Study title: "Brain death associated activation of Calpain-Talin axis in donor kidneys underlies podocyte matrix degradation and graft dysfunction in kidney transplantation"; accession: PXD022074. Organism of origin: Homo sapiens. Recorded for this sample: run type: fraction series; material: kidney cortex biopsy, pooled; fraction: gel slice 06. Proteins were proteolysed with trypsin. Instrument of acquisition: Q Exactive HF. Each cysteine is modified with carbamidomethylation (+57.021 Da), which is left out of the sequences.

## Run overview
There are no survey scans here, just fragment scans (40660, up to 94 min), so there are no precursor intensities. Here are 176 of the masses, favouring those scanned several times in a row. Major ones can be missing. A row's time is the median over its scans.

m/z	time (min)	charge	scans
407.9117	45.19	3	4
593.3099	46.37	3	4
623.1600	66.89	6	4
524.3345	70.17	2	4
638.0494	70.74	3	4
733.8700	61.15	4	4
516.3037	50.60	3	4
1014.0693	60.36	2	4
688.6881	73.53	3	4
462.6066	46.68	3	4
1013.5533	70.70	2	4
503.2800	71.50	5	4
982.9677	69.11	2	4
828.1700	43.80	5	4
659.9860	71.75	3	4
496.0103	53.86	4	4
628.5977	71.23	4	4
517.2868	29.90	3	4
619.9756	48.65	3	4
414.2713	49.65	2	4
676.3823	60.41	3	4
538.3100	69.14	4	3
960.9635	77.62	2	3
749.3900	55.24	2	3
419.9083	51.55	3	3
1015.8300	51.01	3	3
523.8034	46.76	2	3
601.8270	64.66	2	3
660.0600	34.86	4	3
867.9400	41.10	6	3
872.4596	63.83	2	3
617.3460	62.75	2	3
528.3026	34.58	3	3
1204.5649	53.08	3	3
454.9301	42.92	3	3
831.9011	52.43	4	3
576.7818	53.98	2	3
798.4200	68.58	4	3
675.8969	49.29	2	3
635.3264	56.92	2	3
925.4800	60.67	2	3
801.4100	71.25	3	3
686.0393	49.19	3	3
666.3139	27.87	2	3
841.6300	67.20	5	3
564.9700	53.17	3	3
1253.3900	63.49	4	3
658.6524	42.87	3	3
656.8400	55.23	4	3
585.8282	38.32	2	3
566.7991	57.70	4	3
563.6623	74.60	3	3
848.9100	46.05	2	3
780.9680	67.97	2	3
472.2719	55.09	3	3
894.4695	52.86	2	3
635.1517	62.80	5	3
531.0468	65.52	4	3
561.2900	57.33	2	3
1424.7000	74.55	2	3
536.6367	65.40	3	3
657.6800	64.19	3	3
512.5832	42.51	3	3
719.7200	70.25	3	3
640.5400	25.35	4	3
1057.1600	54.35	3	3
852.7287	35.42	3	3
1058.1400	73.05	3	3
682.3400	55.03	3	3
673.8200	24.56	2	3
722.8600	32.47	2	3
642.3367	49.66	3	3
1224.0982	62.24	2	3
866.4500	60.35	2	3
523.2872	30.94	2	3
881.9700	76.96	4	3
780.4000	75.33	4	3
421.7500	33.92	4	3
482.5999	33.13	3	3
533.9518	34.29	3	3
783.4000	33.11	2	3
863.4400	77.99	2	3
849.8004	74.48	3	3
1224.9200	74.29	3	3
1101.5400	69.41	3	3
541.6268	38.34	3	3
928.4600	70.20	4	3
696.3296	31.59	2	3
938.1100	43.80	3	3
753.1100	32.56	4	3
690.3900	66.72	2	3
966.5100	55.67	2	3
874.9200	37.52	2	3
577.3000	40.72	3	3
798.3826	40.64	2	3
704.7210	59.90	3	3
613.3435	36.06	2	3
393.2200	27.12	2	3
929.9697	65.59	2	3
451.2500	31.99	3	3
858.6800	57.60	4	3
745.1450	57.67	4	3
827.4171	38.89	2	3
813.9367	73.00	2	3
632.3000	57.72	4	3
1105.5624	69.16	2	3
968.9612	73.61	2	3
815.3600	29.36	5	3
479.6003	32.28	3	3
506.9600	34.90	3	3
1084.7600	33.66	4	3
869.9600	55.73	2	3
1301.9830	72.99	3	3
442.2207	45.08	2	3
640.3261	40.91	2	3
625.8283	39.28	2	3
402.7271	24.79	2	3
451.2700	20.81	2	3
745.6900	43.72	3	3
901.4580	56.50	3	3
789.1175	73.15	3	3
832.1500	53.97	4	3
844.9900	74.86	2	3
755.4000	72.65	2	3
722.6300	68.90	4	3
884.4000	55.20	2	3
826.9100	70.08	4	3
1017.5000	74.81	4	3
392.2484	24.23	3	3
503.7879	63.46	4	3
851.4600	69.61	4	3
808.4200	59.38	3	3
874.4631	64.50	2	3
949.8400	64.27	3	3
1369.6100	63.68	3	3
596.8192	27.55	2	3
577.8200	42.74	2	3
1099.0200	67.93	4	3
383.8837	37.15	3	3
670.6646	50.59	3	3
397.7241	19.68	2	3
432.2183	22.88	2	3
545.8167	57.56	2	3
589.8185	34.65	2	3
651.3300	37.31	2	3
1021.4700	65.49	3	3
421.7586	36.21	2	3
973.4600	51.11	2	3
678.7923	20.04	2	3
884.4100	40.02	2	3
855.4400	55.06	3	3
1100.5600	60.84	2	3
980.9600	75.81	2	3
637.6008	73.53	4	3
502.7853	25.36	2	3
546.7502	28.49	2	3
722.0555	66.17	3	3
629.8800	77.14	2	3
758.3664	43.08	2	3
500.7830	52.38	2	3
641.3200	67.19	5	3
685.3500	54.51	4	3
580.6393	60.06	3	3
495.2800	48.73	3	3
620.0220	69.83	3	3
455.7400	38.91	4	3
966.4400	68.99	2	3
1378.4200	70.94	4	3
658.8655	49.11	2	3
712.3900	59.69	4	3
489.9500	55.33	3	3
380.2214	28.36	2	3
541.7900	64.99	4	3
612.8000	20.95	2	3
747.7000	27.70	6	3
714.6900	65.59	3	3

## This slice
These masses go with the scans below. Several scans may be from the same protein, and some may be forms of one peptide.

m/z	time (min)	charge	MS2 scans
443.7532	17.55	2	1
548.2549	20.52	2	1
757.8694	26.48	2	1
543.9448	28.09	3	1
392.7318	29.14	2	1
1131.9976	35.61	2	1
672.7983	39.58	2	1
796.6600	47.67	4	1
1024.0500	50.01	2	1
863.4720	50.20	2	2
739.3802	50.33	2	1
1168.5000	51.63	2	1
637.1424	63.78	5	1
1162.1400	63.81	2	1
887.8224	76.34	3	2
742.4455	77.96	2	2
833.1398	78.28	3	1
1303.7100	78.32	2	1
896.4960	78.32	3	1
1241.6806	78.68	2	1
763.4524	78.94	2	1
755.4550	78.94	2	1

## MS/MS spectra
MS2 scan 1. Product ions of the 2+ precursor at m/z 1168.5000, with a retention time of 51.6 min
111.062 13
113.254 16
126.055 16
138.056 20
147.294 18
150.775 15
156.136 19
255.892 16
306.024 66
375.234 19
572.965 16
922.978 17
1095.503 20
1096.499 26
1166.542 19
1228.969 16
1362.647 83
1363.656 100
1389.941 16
What each peak is: 1363.66 -> y13 iso1 | 1362.65 -> y13 | 1096.50 -> y10 iso1 | 1095.50 -> y10 | 1166.54 -> y11 | 375.23 -> y3
Top candidate: CGGDGTTCYPVAGTFDANDLSR as its M+2 isotope (tentative, 60%); alternatively anything else (tentative, 40%)
From: Papilin (PAPLN, O95428), if the peptide is right

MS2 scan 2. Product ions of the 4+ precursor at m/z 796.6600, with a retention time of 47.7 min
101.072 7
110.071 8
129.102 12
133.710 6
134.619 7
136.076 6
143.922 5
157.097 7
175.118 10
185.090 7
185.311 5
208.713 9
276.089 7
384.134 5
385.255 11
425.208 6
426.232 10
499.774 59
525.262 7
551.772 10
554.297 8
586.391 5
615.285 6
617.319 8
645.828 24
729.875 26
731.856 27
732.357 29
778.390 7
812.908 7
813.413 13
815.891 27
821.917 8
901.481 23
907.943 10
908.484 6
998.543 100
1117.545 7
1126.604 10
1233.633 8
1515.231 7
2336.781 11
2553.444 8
What each peak is: 998.54 -> y8 | 499.77 -> y8^2+ | 732.36 -> b15^2+ iso1 | 815.89 -> b17^2+ | 731.86 -> b15^2+ | 901.48 -> y7 | 385.26 -> y3 | 1126.60 -> y9 | 426.23 -> internal-PSLQ | 907.94 -> b19^2+ | 175.12 -> y1 | 110.07 -> immonium H | 101.07 -> immonium Q | 157.10 -> internal-PS-CO | 185.09 -> internal-PS | 136.08 -> immonium Y
Top candidate: GDPRGDQGTHLSALGPAPSLQQPPYQQPLR as its M+2 isotope (good, 85%); alternatively anything else (speculative, 15%)
From: Papilin (PAPLN, O95428)

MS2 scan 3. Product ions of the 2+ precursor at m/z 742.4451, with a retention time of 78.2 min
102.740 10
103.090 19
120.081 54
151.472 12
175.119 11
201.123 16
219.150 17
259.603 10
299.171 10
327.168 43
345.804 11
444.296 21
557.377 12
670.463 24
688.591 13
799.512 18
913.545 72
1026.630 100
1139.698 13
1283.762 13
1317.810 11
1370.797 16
What each peak is: 1026.63 -> y9 | 913.55 -> y8 | 327.17 -> b4-H2O | 670.46 -> y6 | 444.30 -> y4 | 799.51 -> y7 | 201.12 -> b2 | 1370.80 -> y13 | 1283.76 -> y12 | 557.38 -> y5 | 175.12 -> y1
Top candidate: ISGSILNELIGLVR (firm, 99%)
From: Cullin-associated NEDD8-dissociated protein 1 (CAND1, Q86VP6)

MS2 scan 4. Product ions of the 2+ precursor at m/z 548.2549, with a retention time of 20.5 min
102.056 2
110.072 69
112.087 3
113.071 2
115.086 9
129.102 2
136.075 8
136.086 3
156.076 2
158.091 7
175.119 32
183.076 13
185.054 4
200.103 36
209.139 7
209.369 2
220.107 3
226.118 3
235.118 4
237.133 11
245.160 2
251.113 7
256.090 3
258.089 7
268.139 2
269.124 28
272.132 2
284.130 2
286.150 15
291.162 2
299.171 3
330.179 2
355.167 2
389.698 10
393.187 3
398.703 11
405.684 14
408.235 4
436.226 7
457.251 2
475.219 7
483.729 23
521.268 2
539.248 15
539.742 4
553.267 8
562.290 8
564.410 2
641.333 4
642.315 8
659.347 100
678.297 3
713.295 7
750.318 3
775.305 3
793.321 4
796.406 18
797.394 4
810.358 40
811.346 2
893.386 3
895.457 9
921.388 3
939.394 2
What each peak is: 810.36 -> y6 | 175.12 -> y1 | 269.12 -> b2-NH3 | 483.73 -> y7^2+ | 286.15 -> b2 | 539.25 -> precursor-H2O^2+ | 405.68 -> y6^2+ | 553.27 -> y4 | 136.08 -> immonium Y | 158.09 -> y1-NH3 | 475.22 -> y7-NH3^2+ | 713.30 -> y5 | 539.74 -> precursor-NH3^2+ | 793.32 -> b6 | 112.09 -> immonium R-NH3 | 921.39 -> b7 | 893.39 -> a7 | 775.31 -> b6-H2O | 102.06 -> a1 | 268.14 -> b2-H2O
Top candidate: ERPCYSQR (firm, 99%)
From: Papilin (PAPLN, O95428)
Probably mixed in: AQVHPSSVNR/2 at m/z 547.79, with 200.10 -> b2 | 299.17 -> b3 | 436.23 -> b4 | 562.29 -> y5 | 659.35 -> y6 | 796.41 -> y7

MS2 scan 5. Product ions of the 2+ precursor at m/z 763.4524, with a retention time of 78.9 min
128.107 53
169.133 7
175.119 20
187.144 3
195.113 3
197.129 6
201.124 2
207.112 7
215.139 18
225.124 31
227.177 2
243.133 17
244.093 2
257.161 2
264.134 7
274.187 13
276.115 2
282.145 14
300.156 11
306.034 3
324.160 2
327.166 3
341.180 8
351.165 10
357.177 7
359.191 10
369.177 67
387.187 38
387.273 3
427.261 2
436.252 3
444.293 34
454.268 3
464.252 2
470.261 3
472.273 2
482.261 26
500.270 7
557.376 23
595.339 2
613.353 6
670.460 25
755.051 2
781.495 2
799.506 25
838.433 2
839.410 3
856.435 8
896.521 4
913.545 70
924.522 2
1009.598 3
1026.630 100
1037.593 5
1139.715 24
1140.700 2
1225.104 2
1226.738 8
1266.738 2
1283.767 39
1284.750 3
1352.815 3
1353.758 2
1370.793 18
Compared with scan 3, the neutral mass is about 42.01 Da heavier. Recurring here: scan 3's y4, y5, y6, y7, y8, y9, y12 and y13. Moved by the same mass: scan 3's b2 to 243.13.
What each peak is: 1026.63 -> y9 | 913.55 -> y8 | 369.18 -> b4-H2O | 128.11 -> a1 | 1283.77 -> y12 | 387.19 -> b4 | 444.29 -> y4 | 225.12 -> b2-H2O | 482.26 -> b5-H2O | 799.51 -> y7 | 670.46 -> y6 | 1139.72 -> y10 | 557.38 -> y5 | 175.12 -> y1 | 215.14 -> a2 | 1370.79 -> y13 | 243.13 -> b2 | 282.15 -> b3-H2O | 274.19 -> y2 | 300.16 -> b3 | 359.19 -> a4 | 1226.74 -> y11 | 856.44 -> b8 | 500.27 -> b5 | 357.18 -> internal-LNE | 613.35 -> b6 | 896.52 -> y8-NH3 | 1009.60 -> y9-NH3 | 839.41 -> b8-NH3 | 387.27 -> y3 | 470.26 -> internal-ILNE | 427.26 -> y4-NH3 | 472.27 -> a5 | 838.43 -> b8-H2O | 1266.74 -> y12-NH3 | 781.50 -> y7-H2O | 595.34 -> b6-H2O | 244.09 -> internal-NE | 201.12 -> internal-SI | 227.18 -> internal-IL | 257.16 -> y2-NH3
Top candidate: [+42.0106]-ISGSILNELIGLVR (fair, 80%); alternatively anything else (speculative, 20%)
From: Cullin-associated NEDD8-dissociated protein 1 (CAND1, Q86VP6), if the peptide is right

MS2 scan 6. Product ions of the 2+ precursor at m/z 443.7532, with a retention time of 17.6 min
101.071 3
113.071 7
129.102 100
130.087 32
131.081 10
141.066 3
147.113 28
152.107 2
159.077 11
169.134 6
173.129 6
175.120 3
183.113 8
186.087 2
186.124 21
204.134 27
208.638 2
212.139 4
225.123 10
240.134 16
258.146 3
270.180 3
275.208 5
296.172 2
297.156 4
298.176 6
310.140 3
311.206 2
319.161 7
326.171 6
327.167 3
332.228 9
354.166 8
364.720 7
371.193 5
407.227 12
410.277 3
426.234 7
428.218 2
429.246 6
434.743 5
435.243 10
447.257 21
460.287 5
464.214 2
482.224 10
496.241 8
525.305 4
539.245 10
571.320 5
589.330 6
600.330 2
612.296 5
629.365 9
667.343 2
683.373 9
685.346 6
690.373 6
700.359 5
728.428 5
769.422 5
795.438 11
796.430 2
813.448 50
What each peak is: 129.10 -> y1-H2O | 130.09 -> y1-NH3 | 147.11 -> y1 | 240.13 -> b2-H2O | 435.24 -> precursor-NH3^2+ | 629.37 -> y5 | 434.74 -> precursor-H2O^2+ | 612.30 -> b5 | 275.21 -> y2 | 371.19 -> y6-NH3^2+ | 101.07 -> immonium Q | 258.15 -> b2
Top candidate: KEEQPKK (speculative, 35%); alternatively anything else (fair, 65%)
From: Protein FAM193A (FAM193A, P78312), if the peptide is right

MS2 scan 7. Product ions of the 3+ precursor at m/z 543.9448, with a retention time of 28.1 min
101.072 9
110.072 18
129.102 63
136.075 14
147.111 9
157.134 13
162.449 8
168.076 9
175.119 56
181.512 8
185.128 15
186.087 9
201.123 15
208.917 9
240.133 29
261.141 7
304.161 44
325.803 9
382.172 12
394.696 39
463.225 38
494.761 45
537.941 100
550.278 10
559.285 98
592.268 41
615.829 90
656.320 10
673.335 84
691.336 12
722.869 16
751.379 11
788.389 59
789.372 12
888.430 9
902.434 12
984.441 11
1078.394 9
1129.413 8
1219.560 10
What each peak is: 537.94 -> precursor-H2O^3+ | 559.29 -> y9^2+ | 615.83 -> y10^2+ | 673.34 -> y11^2+ | 175.12 -> y1 | 494.76 -> y8^2+ | 304.16 -> y2 | 722.87 -> y12^2+ | 382.17 -> b4-H2O | 751.38 -> y13^2+ | 550.28 -> y9-H2O^2+ | 186.09 -> b2 | 168.08 -> b2-H2O | 101.07 -> a1
Top candidate: QGVDIEAARKEEER (firm, 99%)
From: Protein phosphatase 1 regulatory subunit 12A (PPP1R12A, O14974)

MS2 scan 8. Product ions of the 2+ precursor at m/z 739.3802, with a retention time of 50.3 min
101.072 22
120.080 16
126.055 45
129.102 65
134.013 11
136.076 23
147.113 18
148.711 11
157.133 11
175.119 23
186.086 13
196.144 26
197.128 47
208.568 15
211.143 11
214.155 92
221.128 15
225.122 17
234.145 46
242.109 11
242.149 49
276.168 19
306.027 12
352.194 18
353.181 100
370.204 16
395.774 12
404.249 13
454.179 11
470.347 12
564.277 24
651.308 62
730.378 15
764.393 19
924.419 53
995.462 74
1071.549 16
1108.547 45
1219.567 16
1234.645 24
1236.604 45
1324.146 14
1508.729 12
What each peak is: 353.18 -> b3-NH3 | 214.16 -> a2 | 995.46 -> y9 | 129.10 -> y1-H2O | 651.31 -> y6 | 924.42 -> y8 | 242.15 -> b2 | 234.15 -> y2 | 1108.55 -> y10 | 1236.60 -> y11 | 564.28 -> y5 | 101.07 -> a1 | 764.39 -> y7 | 352.19 -> b3-H2O | 147.11 -> y1 | 225.12 -> b2-NH3 | 370.20 -> b3 | 1219.57 -> y11-NH3 | 730.38 -> precursor-H2O^2+ | 404.25 -> y4
Top candidate: QIQLACLSCGLSK (firm, 99%)
From: Inactive phospholipase C-like protein 1 (PLCL1, Q15111)

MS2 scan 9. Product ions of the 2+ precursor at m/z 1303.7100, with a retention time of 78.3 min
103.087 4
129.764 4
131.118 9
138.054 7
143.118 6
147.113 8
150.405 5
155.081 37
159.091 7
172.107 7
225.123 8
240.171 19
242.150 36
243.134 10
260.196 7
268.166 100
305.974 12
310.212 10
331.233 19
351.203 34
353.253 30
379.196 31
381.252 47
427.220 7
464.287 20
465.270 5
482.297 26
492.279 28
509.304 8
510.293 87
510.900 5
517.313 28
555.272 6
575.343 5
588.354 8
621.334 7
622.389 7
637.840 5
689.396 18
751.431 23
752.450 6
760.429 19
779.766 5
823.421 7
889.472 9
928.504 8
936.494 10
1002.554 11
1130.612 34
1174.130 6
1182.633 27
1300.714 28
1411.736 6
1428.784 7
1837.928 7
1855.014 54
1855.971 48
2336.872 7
What each peak is: 268.17 -> internal-PGL | 510.29 -> internal-PGLLE | 1855.01 -> y18 | 155.08 -> internal-PG | 242.15 -> b2 | 1130.61 -> y11 | 379.20 -> b4-NH3 | 517.31 -> y4 | 492.28 -> b5-NH3 | 1300.71 -> y13 | 1182.63 -> y23^2+ | 751.43 -> b7 | 760.43 -> y7 | 331.23 -> y3 | 689.40 -> y6 | 1002.55 -> y9 | 243.13 -> internal-LE | 889.47 -> y8 | 225.12 -> b2-NH3 | 588.35 -> y5 | 509.30 -> b5 | 147.11 -> y1 | 260.20 -> y2 | 622.39 -> b6 | 159.09 -> immonium W | 1428.78 -> y14 | 427.22 -> internal-LEPS | 555.27 -> internal-PSELQ | 1174.13 -> y23-NH3^2+ | 1411.74 -> y14-NH3
Top candidate: LQPGLLEPSELQGLGALEATAWALK as its M+1 isotope (good, 85%); alternatively anything else (speculative, 15%)
From: [F-actin]-monooxygenase MICAL1 (MICAL1, Q8TDZ2)

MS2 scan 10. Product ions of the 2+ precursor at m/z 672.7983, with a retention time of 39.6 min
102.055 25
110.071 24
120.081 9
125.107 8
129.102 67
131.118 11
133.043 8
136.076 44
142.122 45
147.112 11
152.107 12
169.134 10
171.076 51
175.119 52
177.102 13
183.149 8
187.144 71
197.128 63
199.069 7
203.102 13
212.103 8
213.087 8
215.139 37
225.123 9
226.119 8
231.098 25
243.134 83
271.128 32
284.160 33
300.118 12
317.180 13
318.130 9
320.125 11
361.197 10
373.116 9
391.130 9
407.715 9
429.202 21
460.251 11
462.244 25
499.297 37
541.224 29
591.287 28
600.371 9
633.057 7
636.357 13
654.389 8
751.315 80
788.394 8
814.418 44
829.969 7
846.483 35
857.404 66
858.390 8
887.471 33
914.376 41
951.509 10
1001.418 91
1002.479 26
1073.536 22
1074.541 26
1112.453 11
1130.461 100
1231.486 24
What each peak is: 1130.46 -> y8 | 1001.42 -> y7 | 751.32 -> y5 | 187.14 -> a2 | 197.13 -> b2-H2O | 175.12 -> y1 | 136.08 -> immonium Y | 914.38 -> y6 | 215.14 -> b2 | 591.29 -> y4 | 462.24 -> y3 | 102.06 -> immonium E | 231.10 -> internal-TE | 1231.49 -> y9 | 203.10 -> internal-TE-CO | 300.12 -> internal-TES-H2O | 1112.45 -> y8-H2O | 361.20 -> y2 | 373.12 -> internal-CET-H2O | 391.13 -> internal-CET | 318.13 -> internal-TES | 133.04 -> immonium C(cam) | 213.09 -> internal-TE-H2O
Top candidate: LTESYCETWR (firm, 99%)
From: Collagen alpha-1(XVIII) chain (COL18A1, P39060)

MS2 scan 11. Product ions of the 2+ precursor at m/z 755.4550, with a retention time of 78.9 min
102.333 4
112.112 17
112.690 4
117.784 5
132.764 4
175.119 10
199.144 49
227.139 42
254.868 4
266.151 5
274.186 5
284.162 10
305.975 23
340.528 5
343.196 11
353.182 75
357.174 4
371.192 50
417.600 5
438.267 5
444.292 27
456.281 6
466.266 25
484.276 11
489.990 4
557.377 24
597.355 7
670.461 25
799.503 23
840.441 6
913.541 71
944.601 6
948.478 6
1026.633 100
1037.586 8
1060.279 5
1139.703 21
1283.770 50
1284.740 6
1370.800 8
Compared with scan 3, the neutral mass is about 26.02 Da heavier. Shared peaks include that scan's y4, y5, y6, y7, y8, y9, y12 and y13. Shifted by that mass: scan 3's b2 to 227.14.
What each peak is: 1026.63 -> y9 | 353.18 -> b4-H2O | 913.54 -> y8 | 371.19 -> b4 | 1283.77 -> y12 | 199.14 -> a2 | 227.14 -> b2 | 444.29 -> y4 | 466.27 -> b5-H2O | 670.46 -> y6 | 557.38 -> y5 | 799.50 -> y7 | 1139.70 -> y10 | 112.11 -> a1 | 484.28 -> b5 | 343.20 -> a4 | 175.12 -> y1 | 284.16 -> b3 | 1370.80 -> y13 | 597.36 -> b6 | 456.28 -> a5 | 840.44 -> b8 | 266.15 -> b3-H2O | 274.19 -> y2 | 357.17 -> internal-LNE
Top candidate: [+26.0157]-ISGSILNELIGLVR (good, 85%); alternatively anything else (speculative, 15%)
From: Cullin-associated NEDD8-dissociated protein 1 (CAND1, Q86VP6)

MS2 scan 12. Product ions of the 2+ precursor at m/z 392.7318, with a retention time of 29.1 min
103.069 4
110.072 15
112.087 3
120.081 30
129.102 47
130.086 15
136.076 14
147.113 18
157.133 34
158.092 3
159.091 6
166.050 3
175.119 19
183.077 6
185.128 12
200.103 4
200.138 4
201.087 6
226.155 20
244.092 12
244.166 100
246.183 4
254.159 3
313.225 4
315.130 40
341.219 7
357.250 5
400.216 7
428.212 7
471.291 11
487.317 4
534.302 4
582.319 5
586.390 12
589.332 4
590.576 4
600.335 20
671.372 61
What each peak is: 244.17 -> y2 | 671.37 -> y6 | 129.10 -> y1-H2O | 315.13 -> internal-AEN | 157.13 -> a2 | 600.34 -> y5 | 226.16 -> y2-H2O | 147.11 -> y1 | 130.09 -> y1-NH3 | 185.13 -> b2 | 244.09 -> internal-EN | 471.29 -> y4 | 400.22 -> a4 | 428.21 -> b4 | 201.09 -> internal-AE | 183.08 -> internal-AE-H2O | 582.32 -> y5-H2O | 357.25 -> y3
Top candidate: IAENLPK (firm, 99%)
From: Zinc finger RNA-binding protein (ZFR, Q96KR1)

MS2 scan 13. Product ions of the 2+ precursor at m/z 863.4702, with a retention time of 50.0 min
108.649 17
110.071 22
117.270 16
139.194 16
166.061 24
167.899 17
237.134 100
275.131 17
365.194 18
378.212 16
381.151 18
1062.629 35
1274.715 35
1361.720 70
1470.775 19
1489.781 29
What each peak is: 237.13 -> b2 | 1361.72 -> y12 | 1062.63 -> y9 | 1274.72 -> y11 | 1489.78 -> y13 | 110.07 -> immonium H | 365.19 -> b3
Top candidate: VHQSPDGTLLIYNLR (good, 90%)
From: Papilin (PAPLN, O95428)

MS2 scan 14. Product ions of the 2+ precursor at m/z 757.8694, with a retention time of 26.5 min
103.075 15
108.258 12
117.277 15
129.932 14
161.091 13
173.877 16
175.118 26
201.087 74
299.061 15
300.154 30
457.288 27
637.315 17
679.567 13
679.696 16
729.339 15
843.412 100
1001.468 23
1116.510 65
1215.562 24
What each peak is: 843.41 -> y7 | 201.09 -> b2 | 1116.51 -> y10 | 300.15 -> b3 | 457.29 -> y4 | 175.12 -> y1 | 1215.56 -> y11 | 1001.47 -> y9 | 729.34 -> y6-NH3
Top candidate: EAVVDGTPCEPGKR (firm, 99%)
From: Papilin (PAPLN, O95428)

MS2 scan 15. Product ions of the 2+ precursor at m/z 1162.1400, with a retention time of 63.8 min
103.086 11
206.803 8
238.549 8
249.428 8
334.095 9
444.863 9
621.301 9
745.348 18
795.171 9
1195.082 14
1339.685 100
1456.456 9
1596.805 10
What each peak is: 1339.69 -> y13 | 745.35 -> y7 | 1596.81 -> y16
Top candidate: VLGELTISGLPPTVTVPEGDTAR as its M+1 isotope (tentative, 60%); alternatively anything else (tentative, 40%)
From: Papilin (PAPLN, O95428), if the peptide is right

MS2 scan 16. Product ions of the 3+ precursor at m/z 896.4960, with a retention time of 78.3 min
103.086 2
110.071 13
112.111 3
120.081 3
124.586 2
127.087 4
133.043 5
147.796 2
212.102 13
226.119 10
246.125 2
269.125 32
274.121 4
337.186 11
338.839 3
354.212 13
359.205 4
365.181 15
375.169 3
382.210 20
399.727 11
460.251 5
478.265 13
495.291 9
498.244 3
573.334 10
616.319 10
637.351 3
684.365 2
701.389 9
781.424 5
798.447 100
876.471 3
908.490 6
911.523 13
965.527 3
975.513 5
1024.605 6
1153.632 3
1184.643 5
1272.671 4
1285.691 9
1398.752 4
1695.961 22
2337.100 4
What each peak is: 798.45 -> y7 | 269.13 -> b3 | 1695.96 -> y15 | 382.21 -> b4 | 365.18 -> b4-NH3 | 911.52 -> y8 | 212.10 -> b2 | 478.27 -> b5-NH3 | 110.07 -> immonium H | 354.21 -> a4 | 399.73 -> y7^2+ | 573.33 -> y5 | 226.12 -> internal-PQ | 701.39 -> y6 | 495.29 -> b5 | 1285.69 -> y11 | 1024.61 -> y9 | 908.49 -> y16-NH3^2+ | 460.25 -> y4 | 781.42 -> y7-NH3 | 975.51 -> b9-NH3 | 1184.64 -> y10 | 133.04 -> immonium C(cam) | 1272.67 -> b12-NH3 | 359.21 -> y3 | 274.12 -> internal-CL | 1398.75 -> y12 | 127.09 -> a1 | 1153.63 -> y20^2+ | 120.08 -> immonium F | 498.24 -> internal-VNFH | 375.17 -> internal-LTC | 246.13 -> internal-CL-CO | 684.37 -> y6-NH3
Top candidate: [+26.0157]-QGGLLVNFHPSILTCLLPQLTSPR (good, 90%)
From: Cullin-associated NEDD8-dissociated protein 1 (CAND1, Q86VP6)

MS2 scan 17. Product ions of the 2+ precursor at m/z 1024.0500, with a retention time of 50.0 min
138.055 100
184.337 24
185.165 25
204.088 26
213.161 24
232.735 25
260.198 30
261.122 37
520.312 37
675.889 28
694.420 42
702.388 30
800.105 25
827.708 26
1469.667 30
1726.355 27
What each peak is: 694.42 -> b6 | 520.31 -> y4 | 260.20 -> y2 | 185.17 -> a2 | 213.16 -> b2
Top candidate: VIRPLDQPSSFDATPYIK (tentative, 60%); alternatively anything else (tentative, 40%)
From: Cullin-associated NEDD8-dissociated protein 1 (CAND1, Q86VP6), if the peptide is right

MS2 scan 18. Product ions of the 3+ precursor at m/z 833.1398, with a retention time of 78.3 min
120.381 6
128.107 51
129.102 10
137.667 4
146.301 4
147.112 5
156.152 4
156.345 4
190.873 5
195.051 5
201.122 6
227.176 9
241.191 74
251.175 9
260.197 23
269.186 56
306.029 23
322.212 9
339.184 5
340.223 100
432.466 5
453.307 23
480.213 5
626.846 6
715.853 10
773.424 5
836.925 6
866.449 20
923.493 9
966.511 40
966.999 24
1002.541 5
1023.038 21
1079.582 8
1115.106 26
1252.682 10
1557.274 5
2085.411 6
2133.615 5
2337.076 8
What each peak is: 340.22 -> b3 | 241.19 -> a2 | 269.19 -> b2 | 128.11 -> a1 | 966.51 -> y18^2+ | 1115.11 -> y21^2+ | 453.31 -> b4 | 260.20 -> y2 | 1023.04 -> y19^2+ | 866.45 -> y16^2+ | 1252.68 -> y11 | 129.10 -> y1-H2O | 322.21 -> b3-H2O | 251.18 -> b2-H2O | 227.18 -> internal-LL | 1079.58 -> y20^2+ | 626.85 -> y11^2+ | 201.12 -> internal-LS | 773.42 -> y14^2+ | 1002.54 -> y9 | 147.11 -> y1
Top candidate: [+42.0106]-LLALLSLGEVGHHIDLSGQLELK (speculative, 35%); alternatively anything else (fair, 65%)
From: Cullin-associated NEDD8-dissociated protein 1 (CAND1, Q86VP6), if the peptide is right

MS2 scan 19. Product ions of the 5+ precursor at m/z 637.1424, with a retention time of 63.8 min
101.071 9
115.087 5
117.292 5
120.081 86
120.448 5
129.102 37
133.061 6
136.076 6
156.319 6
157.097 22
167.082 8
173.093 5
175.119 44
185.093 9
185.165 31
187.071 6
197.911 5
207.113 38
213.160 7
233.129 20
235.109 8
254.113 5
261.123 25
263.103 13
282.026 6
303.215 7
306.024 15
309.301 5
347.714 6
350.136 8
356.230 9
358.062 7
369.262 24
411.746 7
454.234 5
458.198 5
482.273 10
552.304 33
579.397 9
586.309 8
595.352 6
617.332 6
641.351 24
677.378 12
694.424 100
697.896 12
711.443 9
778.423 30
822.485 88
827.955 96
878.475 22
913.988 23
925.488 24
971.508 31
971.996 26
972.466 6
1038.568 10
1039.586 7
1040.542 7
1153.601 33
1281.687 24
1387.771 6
What each peak is: 694.42 -> b6 | 827.96 -> y13^2+ | 822.49 -> b7 | 120.08 -> immonium F | 175.12 -> y1 | 207.11 -> internal-SF-CO | 552.30 -> y13^3+ | 1153.60 -> y9 | 971.51 -> y16^2+ | 185.17 -> a2 | 778.42 -> y6 | 261.12 -> internal-PY | 1281.69 -> y10 | 925.49 -> y7 | 369.26 -> b3 | 641.35 -> y10^2+ | 913.99 -> y15^2+ | 157.10 -> internal-PS-CO | 878.48 -> y14^2+ | 233.13 -> internal-PY-CO | 263.10 -> internal-FD | 677.38 -> y5 | 697.90 -> y11^2+ | 482.27 -> internal-RPLD | 1038.57 -> y8 | 101.07 -> immonium Q | 185.09 -> internal-PS | 579.40 -> b5 | 235.11 -> internal-SF | 350.14 -> internal-SFD | 167.08 -> internal-PS-H2O | 411.75 -> b7^2+ | 303.22 -> y2 | 213.16 -> b2 | 617.33 -> internal-PYIKD | 347.71 -> b6^2+ | 187.07 -> internal-DA | 136.08 -> immonium Y | 173.09 -> internal-AT
Top candidate: VIRPLDQPSSFDATPYIKDLFTCTIKR (firm, 99%)
From: Cullin-associated NEDD8-dissociated protein 1 (CAND1, Q86VP6)

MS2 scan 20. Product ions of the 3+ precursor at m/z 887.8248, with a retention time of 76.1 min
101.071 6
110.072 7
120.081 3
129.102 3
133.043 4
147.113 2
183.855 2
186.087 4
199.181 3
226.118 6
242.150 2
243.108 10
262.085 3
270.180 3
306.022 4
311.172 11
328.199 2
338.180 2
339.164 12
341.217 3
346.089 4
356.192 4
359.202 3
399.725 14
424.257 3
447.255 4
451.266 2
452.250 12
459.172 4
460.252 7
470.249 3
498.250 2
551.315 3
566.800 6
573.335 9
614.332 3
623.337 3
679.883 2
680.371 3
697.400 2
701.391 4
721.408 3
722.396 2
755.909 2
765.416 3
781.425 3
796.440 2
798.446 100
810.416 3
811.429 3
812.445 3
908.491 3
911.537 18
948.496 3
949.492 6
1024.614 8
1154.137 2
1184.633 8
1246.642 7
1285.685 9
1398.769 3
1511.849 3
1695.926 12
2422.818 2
Relative to scan 16, this peptide measures about 26.01 Da lighter. Shared peaks include that scan's y7, y7^2+, y8, y9, y10, y11, y12 and y15. Moved by the same mass: scan 16's b2 to 186.09, b3 to 243.11, b4 to 356.19.
What each peak is: 798.45 -> y7 | 911.54 -> y8 | 399.73 -> y7^2+ | 452.25 -> b5-NH3 | 1695.93 -> y15 | 339.16 -> b4-NH3 | 243.11 -> b3 | 1285.69 -> y11 | 573.34 -> y5 | 1184.63 -> y10 | 1024.61 -> y9 | 1246.64 -> b12-NH3 | 460.25 -> y4 | 110.07 -> immonium H | 226.12 -> internal-PQ | 101.07 -> a1 | 566.80 -> b11-H2O^2+ | 949.49 -> b9-NH3 | 447.26 -> y8-H2O^2+ | 133.04 -> immonium C(cam) | 186.09 -> b2 | 701.39 -> y6 | 356.19 -> b4 | 359.20 -> y3 | 908.49 -> y16-NH3^2+ | 680.37 -> b13-NH3^2+ | 810.42 -> b15-H2O^2+ | 551.32 -> b6-NH3 | 1398.77 -> y12 | 1511.85 -> y13 | 623.34 -> b12-H2O^2+ | 948.50 -> b9-H2O | 341.22 -> internal-GGLL | 262.09 -> internal-TC | 120.08 -> immonium F | 781.43 -> y7-NH3 | 338.18 -> b4-H2O | 328.20 -> a4 | 242.15 -> internal-QL | 679.88 -> b13-H2O^2+ | 451.27 -> b5-H2O
Top candidate: QGGLLVNFHPSILTCLLPQLTSPR (firm, 99%)
From: Cullin-associated NEDD8-dissociated protein 1 (CAND1, Q86VP6)

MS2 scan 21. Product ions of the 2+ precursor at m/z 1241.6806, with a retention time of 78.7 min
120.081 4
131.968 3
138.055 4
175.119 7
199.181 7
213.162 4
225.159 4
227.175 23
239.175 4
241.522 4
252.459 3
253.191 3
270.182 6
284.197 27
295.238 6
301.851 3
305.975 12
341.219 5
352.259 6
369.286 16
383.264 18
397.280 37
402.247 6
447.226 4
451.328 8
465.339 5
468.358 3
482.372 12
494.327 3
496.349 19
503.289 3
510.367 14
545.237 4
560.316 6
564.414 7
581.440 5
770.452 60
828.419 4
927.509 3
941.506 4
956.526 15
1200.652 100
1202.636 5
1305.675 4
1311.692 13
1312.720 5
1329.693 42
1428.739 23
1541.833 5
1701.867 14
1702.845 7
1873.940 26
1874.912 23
What each peak is: 1200.65 -> y11 | 770.45 -> y8 | 1329.69 -> y12 | 397.28 -> b4 | 284.20 -> internal-LLG | 1873.94 -> y17 | 227.18 -> b2 | 1428.74 -> y13 | 383.26 -> internal-LGLV | 369.29 -> a4 | 956.53 -> y9 | 510.37 -> b5 | 1701.87 -> y15 | 1311.69 -> y12-H2O | 482.37 -> a5 | 175.12 -> y1 | 199.18 -> a2 | 402.25 -> y4 | 270.18 -> internal-GLV | 560.32 -> y6 | 1541.83 -> y14 | 120.08 -> immonium F | 941.51 -> b9 | 503.29 -> y5
Top candidate: LLLGLVGDCLVEPFWPLGTGVAR (firm, 98%)
From: [F-actin]-monooxygenase MICAL1 (MICAL1, Q8TDZ2)

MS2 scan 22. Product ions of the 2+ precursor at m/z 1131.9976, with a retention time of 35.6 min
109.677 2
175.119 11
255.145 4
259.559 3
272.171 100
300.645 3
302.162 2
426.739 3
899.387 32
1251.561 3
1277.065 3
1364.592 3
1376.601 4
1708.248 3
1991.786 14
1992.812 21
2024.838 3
What each peak is: 272.17 -> y2 | 899.39 -> b9 | 1991.79 -> b21 | 175.12 -> y1 | 1376.60 -> b14 | 255.15 -> y2-NH3 | 1364.59 -> y14
Top candidate: [+42.0106]-AEGAAGREDPAPPDAAGGEDDPR (tentative, 60%); alternatively anything else (tentative, 40%)
From: Inactive phospholipase C-like protein 1 (PLCL1, Q15111), if the peptide is right

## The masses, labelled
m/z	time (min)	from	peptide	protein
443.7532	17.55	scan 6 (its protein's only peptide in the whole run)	KEEQPKK (only a guess)	FAM193A, if the peptide is right (rests on one peptide)
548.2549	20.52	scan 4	ERPCYSQR	PAPLN
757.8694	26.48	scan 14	EAVVDGTPCEPGKR	PAPLN
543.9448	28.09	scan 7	QGVDIEAARKEEER	PPP1R12A
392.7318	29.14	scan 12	IAENLPK	ZFR
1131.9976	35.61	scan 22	[+42.0106]-AEGAAGREDPAPPDAAGGEDDPR (uncertain)	PLCL1, if the peptide is right
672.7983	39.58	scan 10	LTESYCETWR	COL18A1
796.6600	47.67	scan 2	GDPRGDQGTHLSALGPAPSLQQPPYQQPLR as its M+2 isotope	PAPLN
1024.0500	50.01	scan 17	VIRPLDQPSSFDATPYIK (uncertain)	CAND1, if the peptide is right
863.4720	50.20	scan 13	VHQSPDGTLLIYNLR	PAPLN
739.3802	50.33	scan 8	QIQLACLSCGLSK	PLCL1
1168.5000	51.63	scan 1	CGGDGTTCYPVAGTFDANDLSR as its M+2 isotope (uncertain)	PAPLN, if the peptide is right
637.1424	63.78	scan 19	VIRPLDQPSSFDATPYIKDLFTCTIKR	CAND1
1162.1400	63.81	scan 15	VLGELTISGLPPTVTVPEGDTAR as its M+1 isotope (uncertain)	PAPLN, if the peptide is right
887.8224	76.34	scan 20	QGGLLVNFHPSILTCLLPQLTSPR	CAND1
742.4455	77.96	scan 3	ISGSILNELIGLVR	CAND1
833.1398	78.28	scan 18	[+42.0106]-LLALLSLGEVGHHIDLSGQLELK (only a guess)	CAND1, if the peptide is right
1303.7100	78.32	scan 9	LQPGLLEPSELQGLGALEATAWALK as its M+1 isotope	MICAL1
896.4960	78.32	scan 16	[+26.0157]-QGGLLVNFHPSILTCLLPQLTSPR	CAND1
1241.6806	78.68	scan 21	LLLGLVGDCLVEPFWPLGTGVAR	MICAL1
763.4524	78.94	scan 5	[+42.0106]-ISGSILNELIGLVR (uncertain)	CAND1, if the peptide is right
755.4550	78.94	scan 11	[+26.0157]-ISGSILNELIGLVR	CAND1

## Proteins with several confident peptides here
- Scans 2, 4, 13 and 14: 4 peptides of Papilin (PAPLN, O95428). These scans cover residues 50-57, 133-146, 593-622 and 1179-1193 of its 1278 residues. Scans 1 and 15 may belong here too.
- Scans 3, 11, 16, 19 and 20: 3 peptides of Cullin-associated NEDD8-dissociated protein 1 (CAND1, Q86VP6). These scans cover residues 165-188, 549-575 and 730-743 of its 1230 residues. Scans 5, 17 and 18 may belong here too.
- Scans 9 and 21: 2 peptides of [F-actin]-monooxygenase MICAL1 (MICAL1, Q8TDZ2). These scans cover residues 386-408 and 550-574 of its 1067 residues.